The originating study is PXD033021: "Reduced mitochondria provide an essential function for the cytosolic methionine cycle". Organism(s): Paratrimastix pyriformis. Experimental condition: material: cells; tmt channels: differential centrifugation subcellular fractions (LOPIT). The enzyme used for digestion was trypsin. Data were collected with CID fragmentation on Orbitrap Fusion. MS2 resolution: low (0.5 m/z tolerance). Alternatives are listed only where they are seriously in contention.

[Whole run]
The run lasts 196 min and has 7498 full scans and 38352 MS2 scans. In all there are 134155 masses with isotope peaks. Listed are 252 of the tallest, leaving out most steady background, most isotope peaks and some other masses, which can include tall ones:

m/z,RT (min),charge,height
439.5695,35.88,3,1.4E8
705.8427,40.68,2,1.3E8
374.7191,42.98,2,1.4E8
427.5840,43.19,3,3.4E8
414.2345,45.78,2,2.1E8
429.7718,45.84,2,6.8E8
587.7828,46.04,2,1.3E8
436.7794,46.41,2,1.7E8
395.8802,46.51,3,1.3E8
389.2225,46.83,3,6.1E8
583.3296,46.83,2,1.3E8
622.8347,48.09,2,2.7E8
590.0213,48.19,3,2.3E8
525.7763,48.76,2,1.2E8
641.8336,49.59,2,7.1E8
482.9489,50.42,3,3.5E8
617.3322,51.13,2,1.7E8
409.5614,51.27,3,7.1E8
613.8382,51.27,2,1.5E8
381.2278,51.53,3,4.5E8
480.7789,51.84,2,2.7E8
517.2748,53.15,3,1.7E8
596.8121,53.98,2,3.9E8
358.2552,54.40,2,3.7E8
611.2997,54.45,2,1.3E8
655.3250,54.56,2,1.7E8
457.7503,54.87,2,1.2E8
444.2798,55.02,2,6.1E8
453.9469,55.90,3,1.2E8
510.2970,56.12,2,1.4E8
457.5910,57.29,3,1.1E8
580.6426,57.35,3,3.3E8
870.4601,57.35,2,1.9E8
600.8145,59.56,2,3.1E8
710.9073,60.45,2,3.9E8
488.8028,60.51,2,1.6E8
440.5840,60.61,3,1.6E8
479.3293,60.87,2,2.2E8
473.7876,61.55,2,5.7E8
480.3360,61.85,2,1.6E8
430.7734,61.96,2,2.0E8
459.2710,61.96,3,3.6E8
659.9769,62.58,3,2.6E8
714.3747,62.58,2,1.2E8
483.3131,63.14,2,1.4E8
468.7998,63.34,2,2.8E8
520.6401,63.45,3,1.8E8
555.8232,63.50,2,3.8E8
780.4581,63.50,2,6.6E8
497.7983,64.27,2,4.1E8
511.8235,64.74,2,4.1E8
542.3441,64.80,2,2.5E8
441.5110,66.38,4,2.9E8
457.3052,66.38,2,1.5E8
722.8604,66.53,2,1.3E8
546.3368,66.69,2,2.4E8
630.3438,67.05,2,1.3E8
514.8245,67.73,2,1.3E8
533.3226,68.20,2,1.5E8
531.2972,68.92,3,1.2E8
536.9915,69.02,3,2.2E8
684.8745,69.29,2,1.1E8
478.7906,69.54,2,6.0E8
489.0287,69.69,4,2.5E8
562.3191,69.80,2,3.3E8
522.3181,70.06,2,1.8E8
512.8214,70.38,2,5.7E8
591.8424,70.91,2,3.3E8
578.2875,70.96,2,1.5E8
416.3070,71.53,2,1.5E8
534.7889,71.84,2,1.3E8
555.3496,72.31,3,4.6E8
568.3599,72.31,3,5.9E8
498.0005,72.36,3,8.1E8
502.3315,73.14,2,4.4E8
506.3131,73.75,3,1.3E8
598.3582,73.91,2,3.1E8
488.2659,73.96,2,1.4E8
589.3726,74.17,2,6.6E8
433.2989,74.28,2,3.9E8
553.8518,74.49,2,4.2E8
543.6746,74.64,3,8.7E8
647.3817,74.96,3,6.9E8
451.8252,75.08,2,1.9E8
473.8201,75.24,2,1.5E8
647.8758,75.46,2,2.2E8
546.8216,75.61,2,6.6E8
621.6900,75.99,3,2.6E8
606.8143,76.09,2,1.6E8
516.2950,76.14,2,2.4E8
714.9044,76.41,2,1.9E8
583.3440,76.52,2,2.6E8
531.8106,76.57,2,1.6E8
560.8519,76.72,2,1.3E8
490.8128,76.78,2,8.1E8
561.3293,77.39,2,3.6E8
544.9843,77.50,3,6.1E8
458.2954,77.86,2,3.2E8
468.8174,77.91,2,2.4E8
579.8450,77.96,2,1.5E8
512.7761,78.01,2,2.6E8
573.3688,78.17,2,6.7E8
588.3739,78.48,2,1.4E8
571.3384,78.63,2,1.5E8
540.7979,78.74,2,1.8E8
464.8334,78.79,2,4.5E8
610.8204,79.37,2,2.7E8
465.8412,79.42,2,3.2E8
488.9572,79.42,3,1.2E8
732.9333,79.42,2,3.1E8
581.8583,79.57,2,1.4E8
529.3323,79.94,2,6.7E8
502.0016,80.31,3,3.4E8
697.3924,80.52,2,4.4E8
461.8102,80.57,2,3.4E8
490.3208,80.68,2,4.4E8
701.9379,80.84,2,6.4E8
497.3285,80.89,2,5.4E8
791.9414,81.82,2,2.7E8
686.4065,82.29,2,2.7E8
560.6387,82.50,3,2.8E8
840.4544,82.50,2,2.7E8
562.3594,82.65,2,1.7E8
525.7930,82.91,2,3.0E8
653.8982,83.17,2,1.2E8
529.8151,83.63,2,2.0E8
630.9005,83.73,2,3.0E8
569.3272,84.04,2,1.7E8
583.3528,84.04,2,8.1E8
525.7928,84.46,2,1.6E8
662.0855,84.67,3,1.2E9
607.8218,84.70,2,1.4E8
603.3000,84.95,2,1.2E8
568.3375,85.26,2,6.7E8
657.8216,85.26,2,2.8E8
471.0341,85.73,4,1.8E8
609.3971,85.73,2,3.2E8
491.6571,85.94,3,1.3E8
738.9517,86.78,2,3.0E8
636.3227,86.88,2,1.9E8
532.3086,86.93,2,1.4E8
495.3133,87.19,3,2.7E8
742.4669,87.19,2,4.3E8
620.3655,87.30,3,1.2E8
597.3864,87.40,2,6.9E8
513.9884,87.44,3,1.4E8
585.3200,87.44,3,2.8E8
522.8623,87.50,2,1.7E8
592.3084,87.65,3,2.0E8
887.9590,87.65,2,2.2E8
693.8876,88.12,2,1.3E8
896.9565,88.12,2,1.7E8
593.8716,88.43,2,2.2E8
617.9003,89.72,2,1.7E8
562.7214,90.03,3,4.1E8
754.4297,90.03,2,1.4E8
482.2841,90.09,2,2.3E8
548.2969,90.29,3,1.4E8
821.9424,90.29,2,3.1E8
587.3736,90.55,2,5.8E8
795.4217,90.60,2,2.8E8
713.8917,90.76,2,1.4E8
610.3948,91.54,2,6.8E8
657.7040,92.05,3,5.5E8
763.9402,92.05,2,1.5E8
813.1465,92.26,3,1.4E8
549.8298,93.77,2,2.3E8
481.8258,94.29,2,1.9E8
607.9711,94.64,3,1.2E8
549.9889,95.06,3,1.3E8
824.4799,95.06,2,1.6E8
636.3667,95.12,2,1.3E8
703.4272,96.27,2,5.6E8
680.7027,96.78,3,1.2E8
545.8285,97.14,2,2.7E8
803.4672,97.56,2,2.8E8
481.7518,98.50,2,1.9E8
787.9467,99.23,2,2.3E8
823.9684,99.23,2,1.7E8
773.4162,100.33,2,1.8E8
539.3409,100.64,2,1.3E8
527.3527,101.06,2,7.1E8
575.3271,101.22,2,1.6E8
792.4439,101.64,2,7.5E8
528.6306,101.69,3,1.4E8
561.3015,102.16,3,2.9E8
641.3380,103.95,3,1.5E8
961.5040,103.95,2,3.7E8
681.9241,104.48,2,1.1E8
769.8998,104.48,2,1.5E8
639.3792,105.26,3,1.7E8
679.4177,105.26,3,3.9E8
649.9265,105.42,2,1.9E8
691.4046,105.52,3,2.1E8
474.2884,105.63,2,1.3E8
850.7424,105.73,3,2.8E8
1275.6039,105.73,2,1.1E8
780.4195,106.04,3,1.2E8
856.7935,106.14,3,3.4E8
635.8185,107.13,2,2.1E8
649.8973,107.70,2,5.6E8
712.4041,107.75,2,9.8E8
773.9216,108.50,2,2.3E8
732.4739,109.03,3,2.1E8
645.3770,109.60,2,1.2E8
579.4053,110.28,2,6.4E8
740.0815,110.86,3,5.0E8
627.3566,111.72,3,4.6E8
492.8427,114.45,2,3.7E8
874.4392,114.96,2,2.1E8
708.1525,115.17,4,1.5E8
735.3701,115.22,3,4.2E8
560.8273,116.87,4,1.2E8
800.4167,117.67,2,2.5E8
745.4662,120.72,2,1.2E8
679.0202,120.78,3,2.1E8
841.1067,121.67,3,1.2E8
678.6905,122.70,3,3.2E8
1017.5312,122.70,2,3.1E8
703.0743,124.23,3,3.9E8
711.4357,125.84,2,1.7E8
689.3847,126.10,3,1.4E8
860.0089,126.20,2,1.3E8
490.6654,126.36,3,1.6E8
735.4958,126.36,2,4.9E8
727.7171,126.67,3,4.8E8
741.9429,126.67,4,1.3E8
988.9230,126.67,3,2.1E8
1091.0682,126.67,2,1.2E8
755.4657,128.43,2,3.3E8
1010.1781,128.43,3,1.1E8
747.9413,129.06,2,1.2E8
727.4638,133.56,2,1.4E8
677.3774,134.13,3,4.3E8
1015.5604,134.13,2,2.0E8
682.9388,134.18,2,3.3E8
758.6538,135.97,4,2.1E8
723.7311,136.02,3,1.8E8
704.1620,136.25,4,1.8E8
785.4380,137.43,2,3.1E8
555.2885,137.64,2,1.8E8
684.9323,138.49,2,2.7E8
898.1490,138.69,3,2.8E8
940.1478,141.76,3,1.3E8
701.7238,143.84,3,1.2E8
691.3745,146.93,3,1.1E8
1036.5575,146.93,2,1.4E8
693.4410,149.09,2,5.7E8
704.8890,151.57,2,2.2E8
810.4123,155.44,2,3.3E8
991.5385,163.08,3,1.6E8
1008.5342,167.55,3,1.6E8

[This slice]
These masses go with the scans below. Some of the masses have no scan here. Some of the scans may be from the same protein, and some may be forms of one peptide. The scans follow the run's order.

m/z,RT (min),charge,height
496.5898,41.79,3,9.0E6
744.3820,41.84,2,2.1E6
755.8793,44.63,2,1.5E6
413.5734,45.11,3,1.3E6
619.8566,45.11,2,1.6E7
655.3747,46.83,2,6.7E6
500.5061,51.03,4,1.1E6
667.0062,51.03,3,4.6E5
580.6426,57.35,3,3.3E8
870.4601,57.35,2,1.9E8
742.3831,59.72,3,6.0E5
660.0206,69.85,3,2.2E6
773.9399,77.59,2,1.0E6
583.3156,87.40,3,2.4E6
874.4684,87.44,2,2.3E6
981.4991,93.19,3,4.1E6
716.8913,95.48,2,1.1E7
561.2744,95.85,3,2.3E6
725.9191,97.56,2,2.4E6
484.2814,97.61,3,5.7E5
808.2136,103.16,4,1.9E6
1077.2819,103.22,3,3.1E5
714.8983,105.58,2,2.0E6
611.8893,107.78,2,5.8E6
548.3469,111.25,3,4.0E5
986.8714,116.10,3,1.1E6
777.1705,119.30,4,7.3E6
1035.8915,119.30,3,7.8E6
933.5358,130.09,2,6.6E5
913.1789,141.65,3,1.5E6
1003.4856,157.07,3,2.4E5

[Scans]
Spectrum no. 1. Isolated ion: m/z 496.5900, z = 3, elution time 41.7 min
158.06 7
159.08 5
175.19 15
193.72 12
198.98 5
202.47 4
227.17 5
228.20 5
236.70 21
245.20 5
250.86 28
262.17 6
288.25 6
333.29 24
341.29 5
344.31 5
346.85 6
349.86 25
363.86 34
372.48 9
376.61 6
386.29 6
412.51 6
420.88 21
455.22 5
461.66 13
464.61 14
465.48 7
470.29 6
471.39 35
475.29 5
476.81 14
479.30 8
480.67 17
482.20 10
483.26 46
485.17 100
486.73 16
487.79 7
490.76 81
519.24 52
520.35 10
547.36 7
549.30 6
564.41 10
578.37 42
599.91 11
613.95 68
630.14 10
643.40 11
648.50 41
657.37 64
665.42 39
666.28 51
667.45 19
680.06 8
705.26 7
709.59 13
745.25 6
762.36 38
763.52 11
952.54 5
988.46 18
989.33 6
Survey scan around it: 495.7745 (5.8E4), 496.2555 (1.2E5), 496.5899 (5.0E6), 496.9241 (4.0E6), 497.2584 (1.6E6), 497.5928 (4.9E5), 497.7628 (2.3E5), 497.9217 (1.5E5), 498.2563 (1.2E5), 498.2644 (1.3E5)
Best match: [+229.1629]-RNPENEWASR (confident)
Assigned peaks: y1 175.19 | b1²⁺ 193.72 | y2-NH3 245.20 | b2²⁺ 250.86 | y2 262.17 | y3 333.29 | b4²⁺ 363.86 | b1 386.29 | b5²⁺ 420.88 | b6²⁺ 485.17 | parent-H2O³⁺ 490.76 | y4 519.24 | y4 13C 520.35 | b7²⁺ 578.37 | b8²⁺ 613.95 | b9-H2O²⁺ or y5 648.50 | b9²⁺ 657.37 | y6 762.36 | y6 13C 763.52 | b6-NH3 952.54 | y8 988.46 | y8 13C 989.33

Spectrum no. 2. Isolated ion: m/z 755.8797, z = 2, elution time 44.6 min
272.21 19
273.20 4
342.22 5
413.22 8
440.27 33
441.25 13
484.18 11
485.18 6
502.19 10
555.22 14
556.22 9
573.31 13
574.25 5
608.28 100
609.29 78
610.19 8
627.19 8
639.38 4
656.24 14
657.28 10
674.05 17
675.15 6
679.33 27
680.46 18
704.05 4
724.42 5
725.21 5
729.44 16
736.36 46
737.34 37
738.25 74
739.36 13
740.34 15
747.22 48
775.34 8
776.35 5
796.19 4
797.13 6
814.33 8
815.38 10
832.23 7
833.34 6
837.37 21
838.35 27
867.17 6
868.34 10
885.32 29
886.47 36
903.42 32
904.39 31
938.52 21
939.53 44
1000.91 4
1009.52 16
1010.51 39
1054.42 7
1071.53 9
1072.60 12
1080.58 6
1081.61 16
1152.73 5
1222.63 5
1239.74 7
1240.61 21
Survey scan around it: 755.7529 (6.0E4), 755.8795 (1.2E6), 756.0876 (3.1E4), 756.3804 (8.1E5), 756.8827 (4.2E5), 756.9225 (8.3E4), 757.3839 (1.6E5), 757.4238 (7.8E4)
Best match: EETAAATTGAPAPAPR (confident)
Assigned peaks: y2 272.21 | b3-H2O 342.22 | b4-H2O 413.22 | y4 440.27 | y4 13C 441.25 | b5-H2O 484.18 | b5 502.19 | b6-H2O 555.22 | b6 573.31 | b6 13C 574.25 | y6 608.28 | b7-H2O 656.24 | y7 679.33 | y8 736.36 | parent-H2O²⁺ 747.22 | b8 775.34 | b9-H2O 814.33 | b9 832.23 | y9 837.37 | b10-H2O 885.32 | b10 903.42 | y10 938.52 | y11 1009.52 | b12-NH3 1054.42 | b12 1071.53 | y12 1080.58 | b14 1239.74

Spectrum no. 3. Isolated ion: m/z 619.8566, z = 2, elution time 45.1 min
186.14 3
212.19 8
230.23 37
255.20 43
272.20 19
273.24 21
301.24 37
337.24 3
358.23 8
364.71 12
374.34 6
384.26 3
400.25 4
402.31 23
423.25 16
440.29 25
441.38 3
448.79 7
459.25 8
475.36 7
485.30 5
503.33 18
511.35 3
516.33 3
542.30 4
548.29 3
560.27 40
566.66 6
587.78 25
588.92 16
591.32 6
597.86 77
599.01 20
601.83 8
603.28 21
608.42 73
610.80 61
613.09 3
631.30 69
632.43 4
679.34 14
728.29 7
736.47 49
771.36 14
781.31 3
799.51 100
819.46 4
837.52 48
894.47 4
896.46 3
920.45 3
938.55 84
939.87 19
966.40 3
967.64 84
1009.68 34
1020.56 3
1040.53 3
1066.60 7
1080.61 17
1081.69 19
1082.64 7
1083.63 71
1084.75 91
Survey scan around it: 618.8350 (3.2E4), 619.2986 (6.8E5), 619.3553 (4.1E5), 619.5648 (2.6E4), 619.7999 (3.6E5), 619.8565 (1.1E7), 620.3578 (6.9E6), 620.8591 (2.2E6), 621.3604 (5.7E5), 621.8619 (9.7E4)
Against scan 2, the neutral mass is about 272.05 Da lighter. Recurring here: that scan's y2, y4, y6, y7, y8, y9 and y10. Shifted by that mass: scan 2's b6 to 301.24 (b1 here), b8 to 503.33 (b3 here), b9 to 560.27 (b4 here), b10 to 631.30 (b5 here), b12 to 799.51 (b7 here).
Best match: [+229.1629]-ATTGAPAPAPR (confident)
Assigned peaks: y2-NH3 255.20 | y2 272.20 | a1 273.24 | b1 301.24 | a2 374.34 | b2-H2O 384.26 | b2 402.31 | y4-NH3 423.25 | y4 440.29 | y4 13C 441.38 | a3 475.36 | b3-H2O 485.30 | b3 503.33 | y5 511.35 | b4-H2O 542.30 | b4 560.27 | y6-NH3 591.32 | y6 608.42 | parent-H2O²⁺ 610.80 | b5 631.30 | b5 13C 632.43 | y7 679.34 | y8 736.47 | b7 799.51 | y9-H2O 819.46 | y9 837.52 | b8 896.46 | y10-H2O 920.45 | y10 938.55 | b9 967.64

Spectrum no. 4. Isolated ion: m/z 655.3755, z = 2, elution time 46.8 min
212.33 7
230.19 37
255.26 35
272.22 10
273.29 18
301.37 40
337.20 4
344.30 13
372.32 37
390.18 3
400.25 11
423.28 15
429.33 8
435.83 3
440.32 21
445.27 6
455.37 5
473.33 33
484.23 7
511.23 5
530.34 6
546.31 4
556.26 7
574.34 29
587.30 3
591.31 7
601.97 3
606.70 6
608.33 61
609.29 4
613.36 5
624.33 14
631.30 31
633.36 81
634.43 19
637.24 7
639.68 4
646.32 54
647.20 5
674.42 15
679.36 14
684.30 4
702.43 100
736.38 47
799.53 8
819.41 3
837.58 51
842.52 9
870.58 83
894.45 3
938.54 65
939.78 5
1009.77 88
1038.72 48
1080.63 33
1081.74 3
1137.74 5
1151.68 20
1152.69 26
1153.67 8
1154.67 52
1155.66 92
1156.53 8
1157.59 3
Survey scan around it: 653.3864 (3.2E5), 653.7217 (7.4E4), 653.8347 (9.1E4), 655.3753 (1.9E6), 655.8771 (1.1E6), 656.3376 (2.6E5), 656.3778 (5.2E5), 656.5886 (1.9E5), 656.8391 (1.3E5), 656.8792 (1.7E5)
Relative to scan 3, the neutral mass is about 71.04 Da heavier. Recurring here: that scan's y2, y4, y5, y6, y7, y8, y9 and y10. Shifted by that mass: that scan's b2 to 473.33 (b3 here), b3 to 574.34 (b4 here), b4 to 631.30 (b5 here), b5 to 702.43 (b6 here), b7 to 870.58 (b8 here).
Best match: [+229.1629]-AATTGAPAPAPR (confident)
Assigned peaks: y2 272.22 | a1 273.29 | b1 301.37 | a2 344.30 | b2 372.32 | y4-NH3 423.28 | y4 440.32 | a3 445.27 | b3-H2O 455.37 | b3 473.33 | y5 511.23 | a4 546.31 | b4-H2O 556.26 | b4 574.34 | y6-NH3 591.31 | y6 608.33 | y6 13C 609.29 | b5-H2O 613.36 | b5 631.30 | parent-H2O²⁺ 646.32 | a6 674.42 | y7 679.36 | b6-H2O 684.30 | b6 702.43 | y8 736.38 | b7 799.53 | y9-H2O 819.41 | y9 837.58 | a8 842.52 | b8 870.58 | y10 938.54 | y11 1009.77 | b10 1038.72

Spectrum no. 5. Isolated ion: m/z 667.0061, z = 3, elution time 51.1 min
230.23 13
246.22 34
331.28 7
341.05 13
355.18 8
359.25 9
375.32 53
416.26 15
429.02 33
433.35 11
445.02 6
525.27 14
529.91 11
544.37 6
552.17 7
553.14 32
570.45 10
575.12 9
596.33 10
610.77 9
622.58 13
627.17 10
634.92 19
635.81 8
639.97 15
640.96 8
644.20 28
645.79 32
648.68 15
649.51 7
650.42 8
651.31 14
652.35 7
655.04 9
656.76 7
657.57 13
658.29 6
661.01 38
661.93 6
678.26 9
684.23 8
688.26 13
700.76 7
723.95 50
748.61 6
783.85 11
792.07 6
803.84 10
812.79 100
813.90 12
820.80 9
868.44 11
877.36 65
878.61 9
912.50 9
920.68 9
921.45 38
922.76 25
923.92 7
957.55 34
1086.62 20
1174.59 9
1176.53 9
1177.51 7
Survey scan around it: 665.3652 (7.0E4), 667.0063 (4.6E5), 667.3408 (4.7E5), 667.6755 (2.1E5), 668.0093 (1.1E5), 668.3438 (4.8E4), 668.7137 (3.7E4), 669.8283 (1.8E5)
Best match: [+229.1629]-EGHN[+0.9840]SWGK[+229.1629]PGDEAR (probable)
Assigned peaks: y2 246.22 | a1 331.28 | b1 359.25 | y3 375.32 | b2 416.26 | a3 525.27 | y8²⁺ 529.91 | b3 553.14 | y6 644.20 | b4-H2O 650.42 | b4-NH3 651.31 | b4-NH3 13C 652.35 | y10-H2O²⁺ 657.57 | parent-H2O³⁺ 661.01 | b8²⁺ 678.26 | y11²⁺ 723.95 | b11²⁺ 812.79 | y13²⁺ 820.80 | b12-H2O²⁺ 868.44 | b12²⁺ 877.36

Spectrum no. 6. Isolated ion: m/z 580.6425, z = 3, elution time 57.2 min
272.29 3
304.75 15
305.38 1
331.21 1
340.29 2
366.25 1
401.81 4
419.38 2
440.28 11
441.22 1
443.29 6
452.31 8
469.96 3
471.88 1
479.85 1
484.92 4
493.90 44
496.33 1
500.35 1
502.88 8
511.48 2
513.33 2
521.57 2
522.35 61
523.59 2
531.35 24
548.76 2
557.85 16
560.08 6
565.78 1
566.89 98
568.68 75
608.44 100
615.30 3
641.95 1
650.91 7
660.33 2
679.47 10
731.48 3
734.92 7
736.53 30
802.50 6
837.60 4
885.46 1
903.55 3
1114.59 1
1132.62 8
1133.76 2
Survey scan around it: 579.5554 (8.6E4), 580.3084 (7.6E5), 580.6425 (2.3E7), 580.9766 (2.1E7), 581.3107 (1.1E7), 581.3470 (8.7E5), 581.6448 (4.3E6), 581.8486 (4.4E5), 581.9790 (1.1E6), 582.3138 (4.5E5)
Against scan 2, the neutral mass is about 229.16 Da heavier. Shared peaks include scan 2's y2, y4, y6, y7, y8 and y9. Shifted by that mass: scan 2's b5 to 731.48, b6 to 802.50, b10 to 1132.62.
Best match: [+229.1629]-EETAAATTGAPAPAPR (confident)
Assigned peaks: y2 272.29 | y6²⁺ 304.75 | y7²⁺ 340.29 | b6²⁺ 401.81 | y9²⁺ 419.38 | y4 440.28 | y4 13C 441.22 | b7²⁺ 452.31 | y10²⁺ 469.96 | b8-H2O²⁺ 493.90 | b8²⁺ 502.88 | b9-H2O²⁺ 522.35 | b9²⁺ 531.35 | b10-H2O²⁺ 557.85 | b10²⁺ 566.89 | y6 608.44 | b11²⁺ 615.30 | b12²⁺ 650.91 | b4 660.33 | y7 679.47 | b5 731.48 | b14²⁺ 734.92 | y8 736.53 | b6 802.50 | y9 837.60 | b7 903.55 | b10 1132.62 | b10 13C 1133.76

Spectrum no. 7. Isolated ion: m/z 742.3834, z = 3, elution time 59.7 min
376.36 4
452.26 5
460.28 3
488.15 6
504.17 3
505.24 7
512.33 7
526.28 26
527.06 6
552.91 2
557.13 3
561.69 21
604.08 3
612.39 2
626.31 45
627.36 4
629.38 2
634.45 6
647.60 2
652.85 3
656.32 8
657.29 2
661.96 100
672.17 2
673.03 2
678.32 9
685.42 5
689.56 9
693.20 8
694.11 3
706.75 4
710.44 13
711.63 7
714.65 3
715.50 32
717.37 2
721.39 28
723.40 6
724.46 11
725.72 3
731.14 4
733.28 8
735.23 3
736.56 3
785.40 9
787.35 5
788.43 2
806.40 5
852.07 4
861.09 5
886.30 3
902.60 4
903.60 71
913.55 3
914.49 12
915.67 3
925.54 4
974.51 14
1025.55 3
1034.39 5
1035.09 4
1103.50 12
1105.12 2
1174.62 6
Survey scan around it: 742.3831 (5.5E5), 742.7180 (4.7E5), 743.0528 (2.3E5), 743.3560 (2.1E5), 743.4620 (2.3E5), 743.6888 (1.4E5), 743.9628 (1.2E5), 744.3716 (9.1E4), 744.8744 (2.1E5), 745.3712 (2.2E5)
Best match: [+229.1629]-ETPVEEHAEAPATEEK[+229.1629] (confident)
Assigned peaks: y1 376.36 | b2 460.28 | y2 505.24 | b7²⁺ 526.28 | b8²⁺ 561.69 | b9²⁺ 626.31 | y3 634.45 | b10²⁺ 661.96 | b11²⁺ 710.44 | y4-H2O 717.37 | b5 or y12²⁺ 785.40 | y5 806.40 | b14²⁺ 861.09 | y6 903.60 | b6 914.49 | b6 13C 915.67 | y7 974.51 | y8 1103.50 | y9 1174.62

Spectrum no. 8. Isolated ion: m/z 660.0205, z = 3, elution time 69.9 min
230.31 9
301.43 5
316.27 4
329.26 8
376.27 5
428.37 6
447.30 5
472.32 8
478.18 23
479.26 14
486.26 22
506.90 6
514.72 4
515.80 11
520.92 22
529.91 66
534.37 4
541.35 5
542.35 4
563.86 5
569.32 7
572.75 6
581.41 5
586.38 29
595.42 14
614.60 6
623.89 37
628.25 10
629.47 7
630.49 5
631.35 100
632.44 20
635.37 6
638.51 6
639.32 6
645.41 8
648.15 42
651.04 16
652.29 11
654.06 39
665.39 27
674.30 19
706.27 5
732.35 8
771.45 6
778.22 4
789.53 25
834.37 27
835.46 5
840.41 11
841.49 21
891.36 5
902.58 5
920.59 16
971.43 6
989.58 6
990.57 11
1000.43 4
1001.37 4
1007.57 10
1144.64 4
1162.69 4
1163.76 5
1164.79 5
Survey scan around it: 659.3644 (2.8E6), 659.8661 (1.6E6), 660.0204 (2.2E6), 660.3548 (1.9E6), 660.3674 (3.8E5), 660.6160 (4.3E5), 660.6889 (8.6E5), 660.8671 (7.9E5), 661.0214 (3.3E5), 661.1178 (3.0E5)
Best match: [+229.1629]-IEYAQHSMGTPSAK[+229.1629] (confident)
Assigned peaks: y4²⁺ 316.27 | y1 376.27 | y2 447.30 | b2 472.32 | b6²⁺ 486.26 | b7-H2O²⁺ 520.92 | b7²⁺ 529.91 | y3 534.37 | y9²⁺ 572.75 | b8-H2O²⁺ 586.38 | b8²⁺ 595.42 | b9²⁺ 623.89 | y4 631.35 | y4 13C 632.44 | b3 635.37 | parent-H2O³⁺ 654.06 | b10-H2O²⁺ 665.39 | b10²⁺ 674.30 | b4 706.27 | y5 732.35 | y6-H2O 771.45 | y6 789.53 | b5 834.37 | b5 13C 835.46 | y7 920.59 | b6 971.43 | y8-H2O 989.58 | y8-NH3 990.57 | y8 1007.57 | y9 1144.64

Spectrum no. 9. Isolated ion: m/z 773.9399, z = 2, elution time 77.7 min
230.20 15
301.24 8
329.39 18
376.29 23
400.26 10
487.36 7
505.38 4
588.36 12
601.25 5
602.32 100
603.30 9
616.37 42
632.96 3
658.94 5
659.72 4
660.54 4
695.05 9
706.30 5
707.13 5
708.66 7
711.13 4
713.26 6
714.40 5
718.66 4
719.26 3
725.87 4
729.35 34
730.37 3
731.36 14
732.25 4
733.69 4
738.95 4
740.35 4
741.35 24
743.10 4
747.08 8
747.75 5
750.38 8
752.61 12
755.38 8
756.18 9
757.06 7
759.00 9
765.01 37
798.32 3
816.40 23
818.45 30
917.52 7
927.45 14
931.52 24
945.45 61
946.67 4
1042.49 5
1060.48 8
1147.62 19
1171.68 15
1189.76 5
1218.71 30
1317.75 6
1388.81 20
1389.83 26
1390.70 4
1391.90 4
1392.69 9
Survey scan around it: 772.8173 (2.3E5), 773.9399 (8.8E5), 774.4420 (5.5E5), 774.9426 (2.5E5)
Best match: [+229.1629]-VASELSEPEK[+229.1629] (confident)
Assigned peaks: a1 301.24 | b1 329.39 | y1 376.29 | b2 400.26 | y2 505.38 | a4 588.36 | y3 602.32 | y3 13C 603.30 | b4 616.37 | y4-H2O 713.26 | b5 729.35 | b5 13C 730.37 | y4 731.36 | y4 13C 732.25 | parent-H2O²⁺ 765.01 | b6-H2O 798.32 | b6 816.40 | y5 818.45 | a7 917.52 | b7-H2O 927.45 | y6 931.52 | b7 945.45 | y7 1060.48 | y8 1147.62 | b9 1171.68 | y9 1218.71

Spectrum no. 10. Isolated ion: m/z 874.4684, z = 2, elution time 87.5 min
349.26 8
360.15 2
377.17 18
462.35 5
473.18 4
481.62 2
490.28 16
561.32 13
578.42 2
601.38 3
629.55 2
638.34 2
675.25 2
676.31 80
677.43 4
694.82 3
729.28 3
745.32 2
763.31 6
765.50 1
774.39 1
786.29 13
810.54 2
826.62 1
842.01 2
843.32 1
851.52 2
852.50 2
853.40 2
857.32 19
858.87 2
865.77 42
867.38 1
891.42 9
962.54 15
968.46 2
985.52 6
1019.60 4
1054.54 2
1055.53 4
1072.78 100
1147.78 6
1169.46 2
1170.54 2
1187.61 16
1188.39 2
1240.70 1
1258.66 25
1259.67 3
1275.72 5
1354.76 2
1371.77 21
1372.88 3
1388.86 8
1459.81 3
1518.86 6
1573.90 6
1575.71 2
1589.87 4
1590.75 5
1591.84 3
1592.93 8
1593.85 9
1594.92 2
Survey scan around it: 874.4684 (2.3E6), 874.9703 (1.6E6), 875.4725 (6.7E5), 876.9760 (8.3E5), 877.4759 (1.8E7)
Best match: [+229.1629]-FLADSQAGQQLANR (confident)
Assigned peaks: a1 349.26 | y3 360.15 | b1 377.17 | a2 462.35 | y4 473.18 | b2 490.28 | b3 561.32 | y5 601.38 | b4 676.31 | b4 13C 677.43 | y6 729.28 | b5 763.31 | y7 786.29 | y8 857.32 | parent-H2O²⁺ 865.77 | b6 891.42 | b7 962.54 | y9 985.52 | b8 1019.60 | y10-NH3 1055.53 | y10 1072.78 | b9 1147.78 | y11-NH3 1170.54 | y11 1187.61 | y12 1258.66 | y12 13C 1259.67 | b10 1275.72 | y13-NH3 1354.76 | y13 or b11-NH3 1371.77 | b11 1388.86 | b12 1459.81 | b13 1573.90

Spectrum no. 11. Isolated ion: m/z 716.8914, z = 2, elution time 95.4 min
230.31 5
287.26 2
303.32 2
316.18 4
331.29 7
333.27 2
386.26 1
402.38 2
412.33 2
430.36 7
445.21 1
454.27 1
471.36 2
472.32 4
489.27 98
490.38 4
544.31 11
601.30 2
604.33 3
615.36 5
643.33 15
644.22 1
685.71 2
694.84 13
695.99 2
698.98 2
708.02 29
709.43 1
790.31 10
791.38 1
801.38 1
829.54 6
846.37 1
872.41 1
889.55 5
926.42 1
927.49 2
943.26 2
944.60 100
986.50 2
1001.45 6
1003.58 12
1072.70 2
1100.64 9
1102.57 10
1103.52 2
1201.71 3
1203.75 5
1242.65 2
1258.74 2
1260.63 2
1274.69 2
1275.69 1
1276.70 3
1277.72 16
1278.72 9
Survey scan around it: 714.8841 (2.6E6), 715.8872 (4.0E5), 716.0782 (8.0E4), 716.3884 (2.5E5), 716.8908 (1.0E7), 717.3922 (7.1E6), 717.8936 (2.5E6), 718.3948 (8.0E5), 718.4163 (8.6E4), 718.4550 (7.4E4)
Best match: [+229.1629]-TVNVWDGVTGR (confident)
Assigned peaks: y3-NH3 316.18 | b1 331.29 | y3 333.27 | b2 430.36 | y5-NH3 472.32 | y5 489.27 | y5 13C 490.38 | b3 544.31 | y6 604.33 | a4 615.36 | b4 643.33 | b4 13C 644.22 | parent-H2O²⁺ 708.02 | y7 790.31 | y7 13C 791.38 | b5 829.54 | y8 889.55 | b6-NH3 927.49 | b6 944.60 | b7 1001.45 | y9 1003.58 | b8 1100.64 | y10 1102.57 | y10 13C 1103.52 | b9 1201.71 | b10 1258.74

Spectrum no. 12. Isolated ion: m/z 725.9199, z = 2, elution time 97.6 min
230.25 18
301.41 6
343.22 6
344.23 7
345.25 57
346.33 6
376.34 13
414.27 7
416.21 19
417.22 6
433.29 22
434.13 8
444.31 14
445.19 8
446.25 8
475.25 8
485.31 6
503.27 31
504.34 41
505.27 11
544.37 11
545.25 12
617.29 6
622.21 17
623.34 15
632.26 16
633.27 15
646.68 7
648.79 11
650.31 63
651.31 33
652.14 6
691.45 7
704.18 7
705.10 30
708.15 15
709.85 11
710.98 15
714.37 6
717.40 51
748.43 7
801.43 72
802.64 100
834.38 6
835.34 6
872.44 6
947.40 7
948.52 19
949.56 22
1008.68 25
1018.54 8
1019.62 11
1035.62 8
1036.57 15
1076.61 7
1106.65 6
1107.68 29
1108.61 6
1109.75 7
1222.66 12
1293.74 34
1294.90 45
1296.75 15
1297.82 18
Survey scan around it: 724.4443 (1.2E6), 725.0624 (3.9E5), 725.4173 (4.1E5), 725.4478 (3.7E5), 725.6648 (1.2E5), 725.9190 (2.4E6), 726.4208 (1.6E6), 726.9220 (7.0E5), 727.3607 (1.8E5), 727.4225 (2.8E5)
Best match: [+229.1629]-DASFPSLAGK[+229.1629] (confident)
Assigned peaks: b1 345.25 | y1 376.34 | b2 416.21 | b2 13C 417.22 | y2 433.29 | y2 13C 434.13 | a3 475.25 | b3-H2O 485.31 | b3 503.27 | y3 504.34 | y3 13C 505.27 | y4 617.29 | b4-H2O 632.26 | b4 650.31 | b4 13C 651.31 | y6 801.43 | b6 834.38 | b7 947.40 | y7 948.52 | y8 1035.62 | y9 1106.65

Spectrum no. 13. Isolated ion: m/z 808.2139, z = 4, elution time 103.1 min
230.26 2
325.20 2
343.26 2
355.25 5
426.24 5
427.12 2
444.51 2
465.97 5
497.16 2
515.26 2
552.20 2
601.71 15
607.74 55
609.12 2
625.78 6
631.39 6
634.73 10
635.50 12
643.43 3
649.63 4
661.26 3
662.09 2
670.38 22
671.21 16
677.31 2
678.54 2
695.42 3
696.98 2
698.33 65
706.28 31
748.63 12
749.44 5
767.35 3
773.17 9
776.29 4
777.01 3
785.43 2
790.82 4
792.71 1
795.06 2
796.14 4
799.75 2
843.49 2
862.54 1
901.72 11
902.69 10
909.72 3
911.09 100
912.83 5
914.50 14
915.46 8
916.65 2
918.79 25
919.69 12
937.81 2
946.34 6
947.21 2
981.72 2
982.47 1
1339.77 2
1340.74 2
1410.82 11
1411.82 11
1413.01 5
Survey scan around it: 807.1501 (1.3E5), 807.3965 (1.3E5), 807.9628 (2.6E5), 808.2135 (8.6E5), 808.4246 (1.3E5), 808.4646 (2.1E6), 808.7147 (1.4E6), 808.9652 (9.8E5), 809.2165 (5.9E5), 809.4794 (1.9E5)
Best match: [+229.1629]-LLAEEEPQEAAPVQTPPK[+229.1629]PVAAEK[+229.1629] (probable)
Assigned peaks: b1 343.26 | y13-H2O³⁺ or y13-NH3³⁺ 601.71 | y13³⁺ 607.74 | b9²⁺ 634.73 | y8²⁺ 649.63 | b10²⁺ 670.38 | b11²⁺ 706.28 | y10²⁺ 748.63 | y18³⁺ 773.17 | b5 785.43 | b13-H2O²⁺ 795.06 | y13-H2O²⁺ 901.72 | b15-H2O²⁺ 909.72 | b6 914.50 | b6 13C 915.46 | b15²⁺ 918.79 | y14²⁺ 946.34 | y15²⁺ 981.72 | b11 1410.82 | b11 13C 1411.82

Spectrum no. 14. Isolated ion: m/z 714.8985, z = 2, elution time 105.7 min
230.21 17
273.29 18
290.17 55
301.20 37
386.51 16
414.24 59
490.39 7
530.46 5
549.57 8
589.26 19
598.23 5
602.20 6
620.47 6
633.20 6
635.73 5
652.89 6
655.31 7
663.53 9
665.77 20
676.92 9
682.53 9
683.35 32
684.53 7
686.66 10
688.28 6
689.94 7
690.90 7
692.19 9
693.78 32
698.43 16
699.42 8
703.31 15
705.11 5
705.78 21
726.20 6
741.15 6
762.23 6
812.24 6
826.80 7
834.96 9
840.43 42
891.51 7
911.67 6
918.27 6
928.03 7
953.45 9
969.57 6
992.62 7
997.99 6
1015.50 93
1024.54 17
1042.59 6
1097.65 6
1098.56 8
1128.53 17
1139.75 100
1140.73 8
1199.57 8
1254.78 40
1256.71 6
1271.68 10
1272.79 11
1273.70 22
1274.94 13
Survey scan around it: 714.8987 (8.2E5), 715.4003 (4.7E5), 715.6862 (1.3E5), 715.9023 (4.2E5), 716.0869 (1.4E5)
Best match: [+229.1629]-ALPSLELADDR (confident)
Assigned peaks: a1 273.29 | y2 290.17 | b1 301.20 | b2 414.24 | y5 589.26 | b4 598.23 | parent-H2O²⁺ 705.78 | b6 840.43 | b7 953.45 | y9 1015.50 | b8 1024.54 | y10 1128.53 | b9 1139.75 | b9 13C 1140.73 | b10 1254.78

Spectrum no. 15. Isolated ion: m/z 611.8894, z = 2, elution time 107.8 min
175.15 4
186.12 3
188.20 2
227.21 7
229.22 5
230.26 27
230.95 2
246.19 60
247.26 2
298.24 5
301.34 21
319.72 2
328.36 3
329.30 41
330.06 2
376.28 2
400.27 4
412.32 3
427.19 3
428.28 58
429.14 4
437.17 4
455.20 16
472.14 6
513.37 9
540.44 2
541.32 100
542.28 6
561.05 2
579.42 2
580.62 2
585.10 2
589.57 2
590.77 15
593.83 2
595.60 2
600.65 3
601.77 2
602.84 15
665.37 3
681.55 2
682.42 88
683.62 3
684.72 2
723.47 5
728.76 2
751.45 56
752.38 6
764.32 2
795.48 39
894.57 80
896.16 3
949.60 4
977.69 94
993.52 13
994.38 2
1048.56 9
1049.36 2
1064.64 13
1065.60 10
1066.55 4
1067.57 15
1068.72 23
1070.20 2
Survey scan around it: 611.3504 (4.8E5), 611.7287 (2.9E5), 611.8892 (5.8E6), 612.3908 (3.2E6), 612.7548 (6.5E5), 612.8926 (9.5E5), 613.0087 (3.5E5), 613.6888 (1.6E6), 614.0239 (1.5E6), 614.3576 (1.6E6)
Best match: [+229.1629]-VVIPLPEAR (confident)
Assigned peaks: y1 175.15 | y2-NH3 229.22 | y2 246.19 | a1 301.34 | b1 329.30 | a2 400.27 | b2 428.28 | b2 13C 429.14 | y4-NH3 455.20 | y4 472.14 | a3 513.37 | b3 541.32 | b3 13C 542.28 | parent-H2O²⁺ 602.84 | y6-NH3 665.37 | y6 682.42 | b5 751.45 | b5 13C 752.38 | y7 795.48 | y8 894.57 | a7 949.60 | b7 977.69 | b8 1048.56

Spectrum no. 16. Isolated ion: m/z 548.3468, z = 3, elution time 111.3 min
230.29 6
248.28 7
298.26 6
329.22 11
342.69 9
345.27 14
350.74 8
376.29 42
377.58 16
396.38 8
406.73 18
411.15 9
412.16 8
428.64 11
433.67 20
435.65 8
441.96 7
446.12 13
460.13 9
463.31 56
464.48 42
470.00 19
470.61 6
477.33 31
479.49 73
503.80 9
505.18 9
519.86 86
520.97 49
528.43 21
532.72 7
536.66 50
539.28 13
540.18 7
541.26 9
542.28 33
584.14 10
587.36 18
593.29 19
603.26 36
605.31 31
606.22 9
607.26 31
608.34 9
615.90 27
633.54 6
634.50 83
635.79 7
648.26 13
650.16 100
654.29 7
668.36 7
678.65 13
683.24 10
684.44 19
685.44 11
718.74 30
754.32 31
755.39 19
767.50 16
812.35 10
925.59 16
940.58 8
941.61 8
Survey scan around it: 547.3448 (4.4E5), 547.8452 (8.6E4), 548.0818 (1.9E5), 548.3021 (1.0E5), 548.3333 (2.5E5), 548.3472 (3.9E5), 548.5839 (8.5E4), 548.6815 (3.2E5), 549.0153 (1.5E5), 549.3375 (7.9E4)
Best match: [+229.1629]-LAAQAAGLLQTK[+229.1629] (confident)
Assigned peaks: y1 376.29 | b2-H2O 396.38 | b7²⁺ 406.73 | b8²⁺ 463.31 | y2 477.33 | b9²⁺ 519.86 | parent-H2O³⁺ 542.28 | b10²⁺ 584.14 | y3-H2O 587.36 | y3 605.31 | y3 13C 606.22 | b11²⁺ 634.50 | b5 684.44 | b5 13C 685.44 | b8 925.59 | y7-H2O 941.61

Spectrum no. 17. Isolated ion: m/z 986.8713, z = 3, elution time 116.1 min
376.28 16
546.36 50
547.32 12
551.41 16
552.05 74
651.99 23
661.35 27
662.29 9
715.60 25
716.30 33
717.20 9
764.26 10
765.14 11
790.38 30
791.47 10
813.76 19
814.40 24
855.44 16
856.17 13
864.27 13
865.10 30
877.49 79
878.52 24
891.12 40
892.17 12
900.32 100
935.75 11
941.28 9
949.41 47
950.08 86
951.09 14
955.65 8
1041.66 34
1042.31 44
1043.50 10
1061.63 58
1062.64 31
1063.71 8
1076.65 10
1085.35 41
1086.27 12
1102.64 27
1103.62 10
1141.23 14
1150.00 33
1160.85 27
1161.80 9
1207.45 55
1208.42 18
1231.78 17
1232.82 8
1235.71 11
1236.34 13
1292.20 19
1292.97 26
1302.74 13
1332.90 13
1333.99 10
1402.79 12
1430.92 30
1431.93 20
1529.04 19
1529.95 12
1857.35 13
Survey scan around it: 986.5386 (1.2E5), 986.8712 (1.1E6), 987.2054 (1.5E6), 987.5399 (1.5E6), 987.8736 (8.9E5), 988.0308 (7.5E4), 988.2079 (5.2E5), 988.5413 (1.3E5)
Best match: [+229.1629]-RC[+57.0215]QLSLDAEQPVTAVALSEDGLK[+229.1629] (confident)
Assigned peaks: y1 376.28 | y3 or b2 546.36 | b7²⁺ 552.05 | b9²⁺ 651.99 | y4 661.35 | y4 13C 662.29 | y12²⁺ or b10²⁺ 716.30 | y13²⁺ 765.14 | y5 790.38 | y5 13C 791.47 | b12²⁺ 814.40 | b13-H2O²⁺ 855.44 | y6 877.49 | y6 13C 878.52 | b14-H2O²⁺ 891.12 | b14²⁺ 900.32 | b15²⁺ 949.41 | b17²⁺ 1041.66 | y8 1061.63 | y8 13C 1062.64 | b18²⁺ 1085.35 | b7 1102.64 | b7 13C 1103.62 | b19²⁺ 1150.00 | y21²⁺ or b20²⁺ 1207.45 | y10 1231.78 | y10 13C 1232.82 | b21²⁺ 1235.71 | b22²⁺ 1292.20 | b9 1302.74 | y11 1332.90 | y11 13C 1333.99 | a10 1402.79 | y13 1529.04 | y13 13C 1529.95

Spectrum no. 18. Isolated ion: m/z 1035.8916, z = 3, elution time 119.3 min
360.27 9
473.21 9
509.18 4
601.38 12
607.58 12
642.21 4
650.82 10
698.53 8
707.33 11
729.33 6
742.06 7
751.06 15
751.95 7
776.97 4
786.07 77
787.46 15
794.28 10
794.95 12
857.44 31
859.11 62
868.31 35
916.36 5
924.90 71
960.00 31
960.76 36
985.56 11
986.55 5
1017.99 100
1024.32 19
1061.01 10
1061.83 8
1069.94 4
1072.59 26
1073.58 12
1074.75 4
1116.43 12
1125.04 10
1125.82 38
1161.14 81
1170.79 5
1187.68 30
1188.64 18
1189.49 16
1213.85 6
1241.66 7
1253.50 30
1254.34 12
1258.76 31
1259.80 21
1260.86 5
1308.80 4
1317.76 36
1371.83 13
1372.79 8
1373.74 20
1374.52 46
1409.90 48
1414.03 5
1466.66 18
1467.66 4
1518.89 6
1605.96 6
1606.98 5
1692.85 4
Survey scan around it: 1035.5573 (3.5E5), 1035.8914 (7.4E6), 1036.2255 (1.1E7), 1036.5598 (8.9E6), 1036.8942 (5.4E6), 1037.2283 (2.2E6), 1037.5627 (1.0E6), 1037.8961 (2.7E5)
Against scan 10, this peptide measures about 1357.73 Da heavier. The peaks in common include that scan's y4, y5, y6, y8, y9, y10, y11 and y12.
Best match: [+229.1629]-K[+229.1629]EEATPVSLSSFLADSQAGQQLANR (confident)
Assigned peaks: y3 360.27 | y4 473.21 | y5 601.38 | b7²⁺ 607.58 | b8²⁺ 650.82 | b2-H2O 698.53 | b9²⁺ 707.33 | y6 729.33 | b10²⁺ or y14-H2O²⁺ 751.06 | y8 857.44 | b12-H2O²⁺ 859.11 | b12²⁺ 868.31 | b13²⁺ 924.90 | b14²⁺ 960.00 | y9 985.56 | y9 13C 986.55 | b15²⁺ 1017.99 | b16²⁺ 1061.01 | y10 1072.59 | y10 13C 1073.58 | b17-H2O²⁺ 1116.43 | b17²⁺ 1125.04 | y11 1187.68 | y11 13C 1188.64 | b7 1213.85 | y12-NH3 1241.66 | b20²⁺ 1253.50 | y12 1258.76 | y12 13C 1259.80 | y13 1371.83 | y13 13C 1372.79 | b22²⁺ 1373.74 | b9 1414.03 | b24²⁺ 1466.66 | y14 1518.89 | y15 1605.96 | y15 13C 1606.98 | y16 1692.85

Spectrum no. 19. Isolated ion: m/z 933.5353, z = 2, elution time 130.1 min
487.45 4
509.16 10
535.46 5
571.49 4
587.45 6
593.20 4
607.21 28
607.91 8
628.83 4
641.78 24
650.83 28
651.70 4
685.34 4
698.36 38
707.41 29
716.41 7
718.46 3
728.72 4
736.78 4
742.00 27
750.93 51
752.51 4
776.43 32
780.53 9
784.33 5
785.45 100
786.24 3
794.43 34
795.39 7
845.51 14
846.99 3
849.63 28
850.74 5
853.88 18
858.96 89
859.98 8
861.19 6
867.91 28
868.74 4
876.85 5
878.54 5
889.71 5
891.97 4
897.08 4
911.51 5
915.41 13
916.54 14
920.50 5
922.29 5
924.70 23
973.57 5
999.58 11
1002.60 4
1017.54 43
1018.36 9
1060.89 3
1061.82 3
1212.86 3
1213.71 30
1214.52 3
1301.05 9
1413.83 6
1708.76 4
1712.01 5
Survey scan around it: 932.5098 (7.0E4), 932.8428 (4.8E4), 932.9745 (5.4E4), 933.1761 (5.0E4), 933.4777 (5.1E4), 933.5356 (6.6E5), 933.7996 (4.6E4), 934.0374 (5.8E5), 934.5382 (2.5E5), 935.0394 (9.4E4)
Relative to scan 18, this peptide measures about 1239.60 Da lighter. Recurring here: scan 18's b7, b8²⁺, b9, b9²⁺ and b12²⁺.
Best match: [+229.1629]-K[+229.1629]EEATPVSLSSFL (confident)
Assigned peaks: b1 587.45 | b8²⁺ 650.83 | b2-H2O 698.36 | b9²⁺ 707.41 | b2 716.41 | b10-H2O²⁺ 742.00 | b10²⁺ 750.93 | y7 752.51 | b11-H2O²⁺ 785.45 | b11²⁺ 794.43 | b3 845.51 | y8 849.63 | y8 13C 850.74 | b12-H2O²⁺ 858.96 | b12²⁺ 867.91 | b4 916.54 | parent-H2O²⁺ 924.70 | b5-H2O 999.58 | b5 1017.54 | b5 13C 1018.36 | b7 1213.71 | b7 13C 1214.52 | b9 1413.83

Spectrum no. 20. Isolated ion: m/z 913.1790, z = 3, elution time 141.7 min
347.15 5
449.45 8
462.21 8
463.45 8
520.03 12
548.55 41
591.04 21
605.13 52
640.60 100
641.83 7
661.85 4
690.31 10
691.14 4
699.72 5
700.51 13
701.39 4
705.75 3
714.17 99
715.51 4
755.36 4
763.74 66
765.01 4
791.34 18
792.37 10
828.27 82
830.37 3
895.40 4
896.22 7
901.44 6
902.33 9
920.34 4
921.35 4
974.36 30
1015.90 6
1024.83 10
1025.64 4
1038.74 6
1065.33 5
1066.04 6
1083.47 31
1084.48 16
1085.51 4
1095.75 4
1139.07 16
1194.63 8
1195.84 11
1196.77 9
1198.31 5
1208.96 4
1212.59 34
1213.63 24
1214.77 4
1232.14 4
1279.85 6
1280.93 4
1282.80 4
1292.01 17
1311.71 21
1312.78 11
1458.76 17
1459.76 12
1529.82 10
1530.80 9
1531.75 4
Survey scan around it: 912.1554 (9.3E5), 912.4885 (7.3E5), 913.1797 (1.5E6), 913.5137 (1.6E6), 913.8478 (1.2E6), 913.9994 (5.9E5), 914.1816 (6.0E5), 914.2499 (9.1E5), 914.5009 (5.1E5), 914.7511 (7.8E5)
Best match: [+229.1629]-LK[+229.1629]PGALGIAFVEYETVEDATR (confident)
Assigned peaks: y3 347.15 | y4 462.21 | b5²⁺ 463.45 | b6²⁺ 520.03 | b7²⁺ 548.55 | y5 591.04 | b8²⁺ 605.13 | b9²⁺ 640.60 | y6 690.31 | y6 13C 691.14 | b2 700.51 | b2 13C 701.39 | b10²⁺ 714.17 | b11²⁺ 763.74 | y7 791.34 | y7 13C 792.37 | b12²⁺ 828.27 | y8-H2O 902.33 | y8 920.34 | b14²⁺ 974.36 | b15²⁺ 1024.83 | b6 1038.74 | y9 1083.47 | y9 13C 1084.48 | b7 1095.75 | b17²⁺ 1139.07 | y10-H2O 1194.63 | y20²⁺ 1198.31 | b8 1208.96 | y10 1212.59 | y10 13C 1213.63 | b9 1279.85 | b9 13C 1280.93 | y11 1311.71 | y11 13C 1312.78 | y12 1458.76 | y12 13C 1459.76 | y13 1529.82 | y13 13C 1530.80

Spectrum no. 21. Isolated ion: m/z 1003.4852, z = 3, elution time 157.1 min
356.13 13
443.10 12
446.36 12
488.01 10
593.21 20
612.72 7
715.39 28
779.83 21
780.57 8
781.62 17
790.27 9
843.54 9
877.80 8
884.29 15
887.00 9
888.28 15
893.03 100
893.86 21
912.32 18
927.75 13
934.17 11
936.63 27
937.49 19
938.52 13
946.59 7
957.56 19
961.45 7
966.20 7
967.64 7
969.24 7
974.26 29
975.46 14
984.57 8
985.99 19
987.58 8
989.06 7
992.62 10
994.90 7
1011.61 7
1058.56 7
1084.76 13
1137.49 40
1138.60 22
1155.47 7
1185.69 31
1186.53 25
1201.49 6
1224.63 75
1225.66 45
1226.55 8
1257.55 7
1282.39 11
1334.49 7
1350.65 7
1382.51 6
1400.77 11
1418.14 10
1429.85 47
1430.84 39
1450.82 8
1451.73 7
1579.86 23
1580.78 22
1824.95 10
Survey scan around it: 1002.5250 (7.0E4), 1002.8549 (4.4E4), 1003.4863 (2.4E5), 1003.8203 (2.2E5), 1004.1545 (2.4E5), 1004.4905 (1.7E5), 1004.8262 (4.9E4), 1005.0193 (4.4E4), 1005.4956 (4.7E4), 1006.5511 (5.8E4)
Best match: [+229.1629]-GIADAEGMYSPEEPFPSLEEAIEAAR (probable)
Assigned peaks: y4 446.36 | b8²⁺ 488.01 | y13²⁺ 715.39 | y14²⁺ 779.83 | b13-H2O²⁺ 781.62 | b13²⁺ 790.27 | b7 843.54 | y8 888.28 | y16²⁺ 893.03 | b15²⁺ 912.32 | y17²⁺ 936.63 | a8 946.59 | b16²⁺ 961.45 | y9-NH3 984.57 | b9 1137.49 | b9 13C 1138.60 | y11 1185.69 | y11 13C 1186.53 | b10 1224.63 | b22²⁺ 1282.39 | b24²⁺ 1382.51 | b25²⁺ 1418.14 | y13 1429.85 | y13 13C 1430.84 | b12 1450.82 | b12 13C 1451.73 | b13 1579.86 | b13 13C 1580.78

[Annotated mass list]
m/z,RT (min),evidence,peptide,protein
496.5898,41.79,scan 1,[+229.1629]-RNPENEWASR,Stromal cell-derived factor 2 (A0ABQ8UPZ2)
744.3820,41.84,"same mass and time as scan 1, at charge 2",[+229.1629]-RNPENEWASR,Stromal cell-derived factor 2 (A0ABQ8UPZ2)
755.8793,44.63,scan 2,EETAAATTGAPAPAPR,Hyaluronan/mRNA-binding protein domain-containing protein (A0ABQ8U5Z8)
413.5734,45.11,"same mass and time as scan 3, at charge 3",[+229.1629]-ATTGAPAPAPR,Hyaluronan/mRNA-binding protein domain-containing protein (A0ABQ8U5Z8)
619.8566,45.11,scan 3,[+229.1629]-ATTGAPAPAPR,Hyaluronan/mRNA-binding protein domain-containing protein (A0ABQ8U5Z8)
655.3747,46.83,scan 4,[+229.1629]-AATTGAPAPAPR,Hyaluronan/mRNA-binding protein domain-containing protein (A0ABQ8U5Z8)
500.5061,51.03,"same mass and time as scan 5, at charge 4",[+229.1629]-EGHN[+0.9840]SWGK[+229.1629]PGDEAR,Hyaluronan/mRNA-binding protein domain-containing protein (A0ABQ8U5Z8)
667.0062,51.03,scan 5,[+229.1629]-EGHN[+0.9840]SWGK[+229.1629]PGDEAR,Hyaluronan/mRNA-binding protein domain-containing protein (A0ABQ8U5Z8)
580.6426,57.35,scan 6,[+229.1629]-EETAAATTGAPAPAPR,Hyaluronan/mRNA-binding protein domain-containing protein (A0ABQ8U5Z8)
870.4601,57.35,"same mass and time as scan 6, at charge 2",[+229.1629]-EETAAATTGAPAPAPR,Hyaluronan/mRNA-binding protein domain-containing protein (A0ABQ8U5Z8)
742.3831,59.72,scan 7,[+229.1629]-ETPVEEHAEAPATEEK[+229.1629],Hyaluronan/mRNA-binding protein domain-containing protein (A0ABQ8U5Z8)
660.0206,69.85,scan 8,[+229.1629]-IEYAQHSMGTPSAK[+229.1629],RNA-binding protein with multiple splicing 2 (A0ABQ8UIN8)
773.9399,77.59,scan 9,[+229.1629]-VASELSEPEK[+229.1629],Stromal cell-derived factor 2 (A0ABQ8UPZ2)
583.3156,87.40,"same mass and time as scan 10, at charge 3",[+229.1629]-FLADSQAGQQLANR,Hyaluronan/mRNA-binding protein domain-containing protein (A0ABQ8U5Z8)
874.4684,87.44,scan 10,[+229.1629]-FLADSQAGQQLANR,Hyaluronan/mRNA-binding protein domain-containing protein (A0ABQ8U5Z8)
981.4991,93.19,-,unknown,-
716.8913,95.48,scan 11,[+229.1629]-TVNVWDGVTGR,Pre-mRNA-splicing factor cwf17 (A0ABQ8UST0)
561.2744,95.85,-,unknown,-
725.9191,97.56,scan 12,[+229.1629]-DASFPSLAGK[+229.1629],Hyaluronan/mRNA-binding protein domain-containing protein (A0ABQ8U5Z8)
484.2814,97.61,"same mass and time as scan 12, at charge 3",[+229.1629]-DASFPSLAGK[+229.1629],Hyaluronan/mRNA-binding protein domain-containing protein (A0ABQ8U5Z8)
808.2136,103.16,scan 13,[+229.1629]-LLAEEEPQEAAPVQTPPK[+229.1629]PVAAEK[+229.1629],Hyaluronan/mRNA-binding protein domain-containing protein (A0ABQ8U5Z8)
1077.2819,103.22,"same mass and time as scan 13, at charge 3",[+229.1629]-LLAEEEPQEAAPVQTPPK[+229.1629]PVAAEK[+229.1629],Hyaluronan/mRNA-binding protein domain-containing protein (A0ABQ8U5Z8)
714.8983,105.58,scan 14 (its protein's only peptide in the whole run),[+229.1629]-ALPSLELADDR,DNA primase large subunit (A0ABQ8UAU7) (rests on one peptide)
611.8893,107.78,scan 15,[+229.1629]-VVIPLPEAR,Hyaluronan/mRNA-binding protein domain-containing protein (A0ABQ8U5Z8)
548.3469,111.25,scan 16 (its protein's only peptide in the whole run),[+229.1629]-LAAQAAGLLQTK[+229.1629],Branchpoint-bridging protein (A0ABQ8UJA9) (rests on one peptide)
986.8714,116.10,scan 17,[+229.1629]-RC[+57.0215]QLSLDAEQPVTAVALSEDGLK[+229.1629],Pre-mRNA-splicing factor cwf17 (A0ABQ8UST0)
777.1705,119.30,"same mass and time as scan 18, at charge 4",[+229.1629]-K[+229.1629]EEATPVSLSSFLADSQAGQQLANR,Hyaluronan/mRNA-binding protein domain-containing protein (A0ABQ8U5Z8)
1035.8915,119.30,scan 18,[+229.1629]-K[+229.1629]EEATPVSLSSFLADSQAGQQLANR,Hyaluronan/mRNA-binding protein domain-containing protein (A0ABQ8U5Z8)
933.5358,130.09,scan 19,[+229.1629]-K[+229.1629]EEATPVSLSSFL,Hyaluronan/mRNA-binding protein domain-containing protein (A0ABQ8U5Z8)
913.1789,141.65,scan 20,[+229.1629]-LK[+229.1629]PGALGIAFVEYETVEDATR,RNA-binding protein with multiple splicing 2 (A0ABQ8UIN8)
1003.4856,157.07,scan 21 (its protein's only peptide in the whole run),[+229.1629]-GIADAEGMYSPEEPFPSLEEAIEAAR,Uncharacterized protein (A0ABQ8U0A3) (rests on one peptide)

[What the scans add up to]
- Scans 1 and 9: 2 peptides of Stromal cell-derived factor 2 (PAPYR_3825, A0ABQ8UPZ2). These scans cover residues 206-215 and 220-229 of its 287 residues.
- Scans 2, 3, 4, 5, 6, 7, 10, 12, 13, 15, 18 and 19: 11 peptides of Hyaluronan/mRNA-binding protein domain-containing protein (PAPYR_10430, A0ABQ8U5Z8). These scans cover residues 12-35, 97-126, 154-162, 203-227, 244-259 and 284-293 of its 308 residues.
- Scans 8 and 20: 2 peptides of RNA-binding protein with multiple splicing 2 (PAPYR_6938, A0ABQ8UIN8). These scans cover residues 218-238 and 257-270 of its 277 residues.
- Scans 11 and 17: 2 peptides of Pre-mRNA-splicing factor cwf17 (PAPYR_1948, A0ABQ8UST0). These scans cover residues 187-209 and 311-321 of its 360 residues.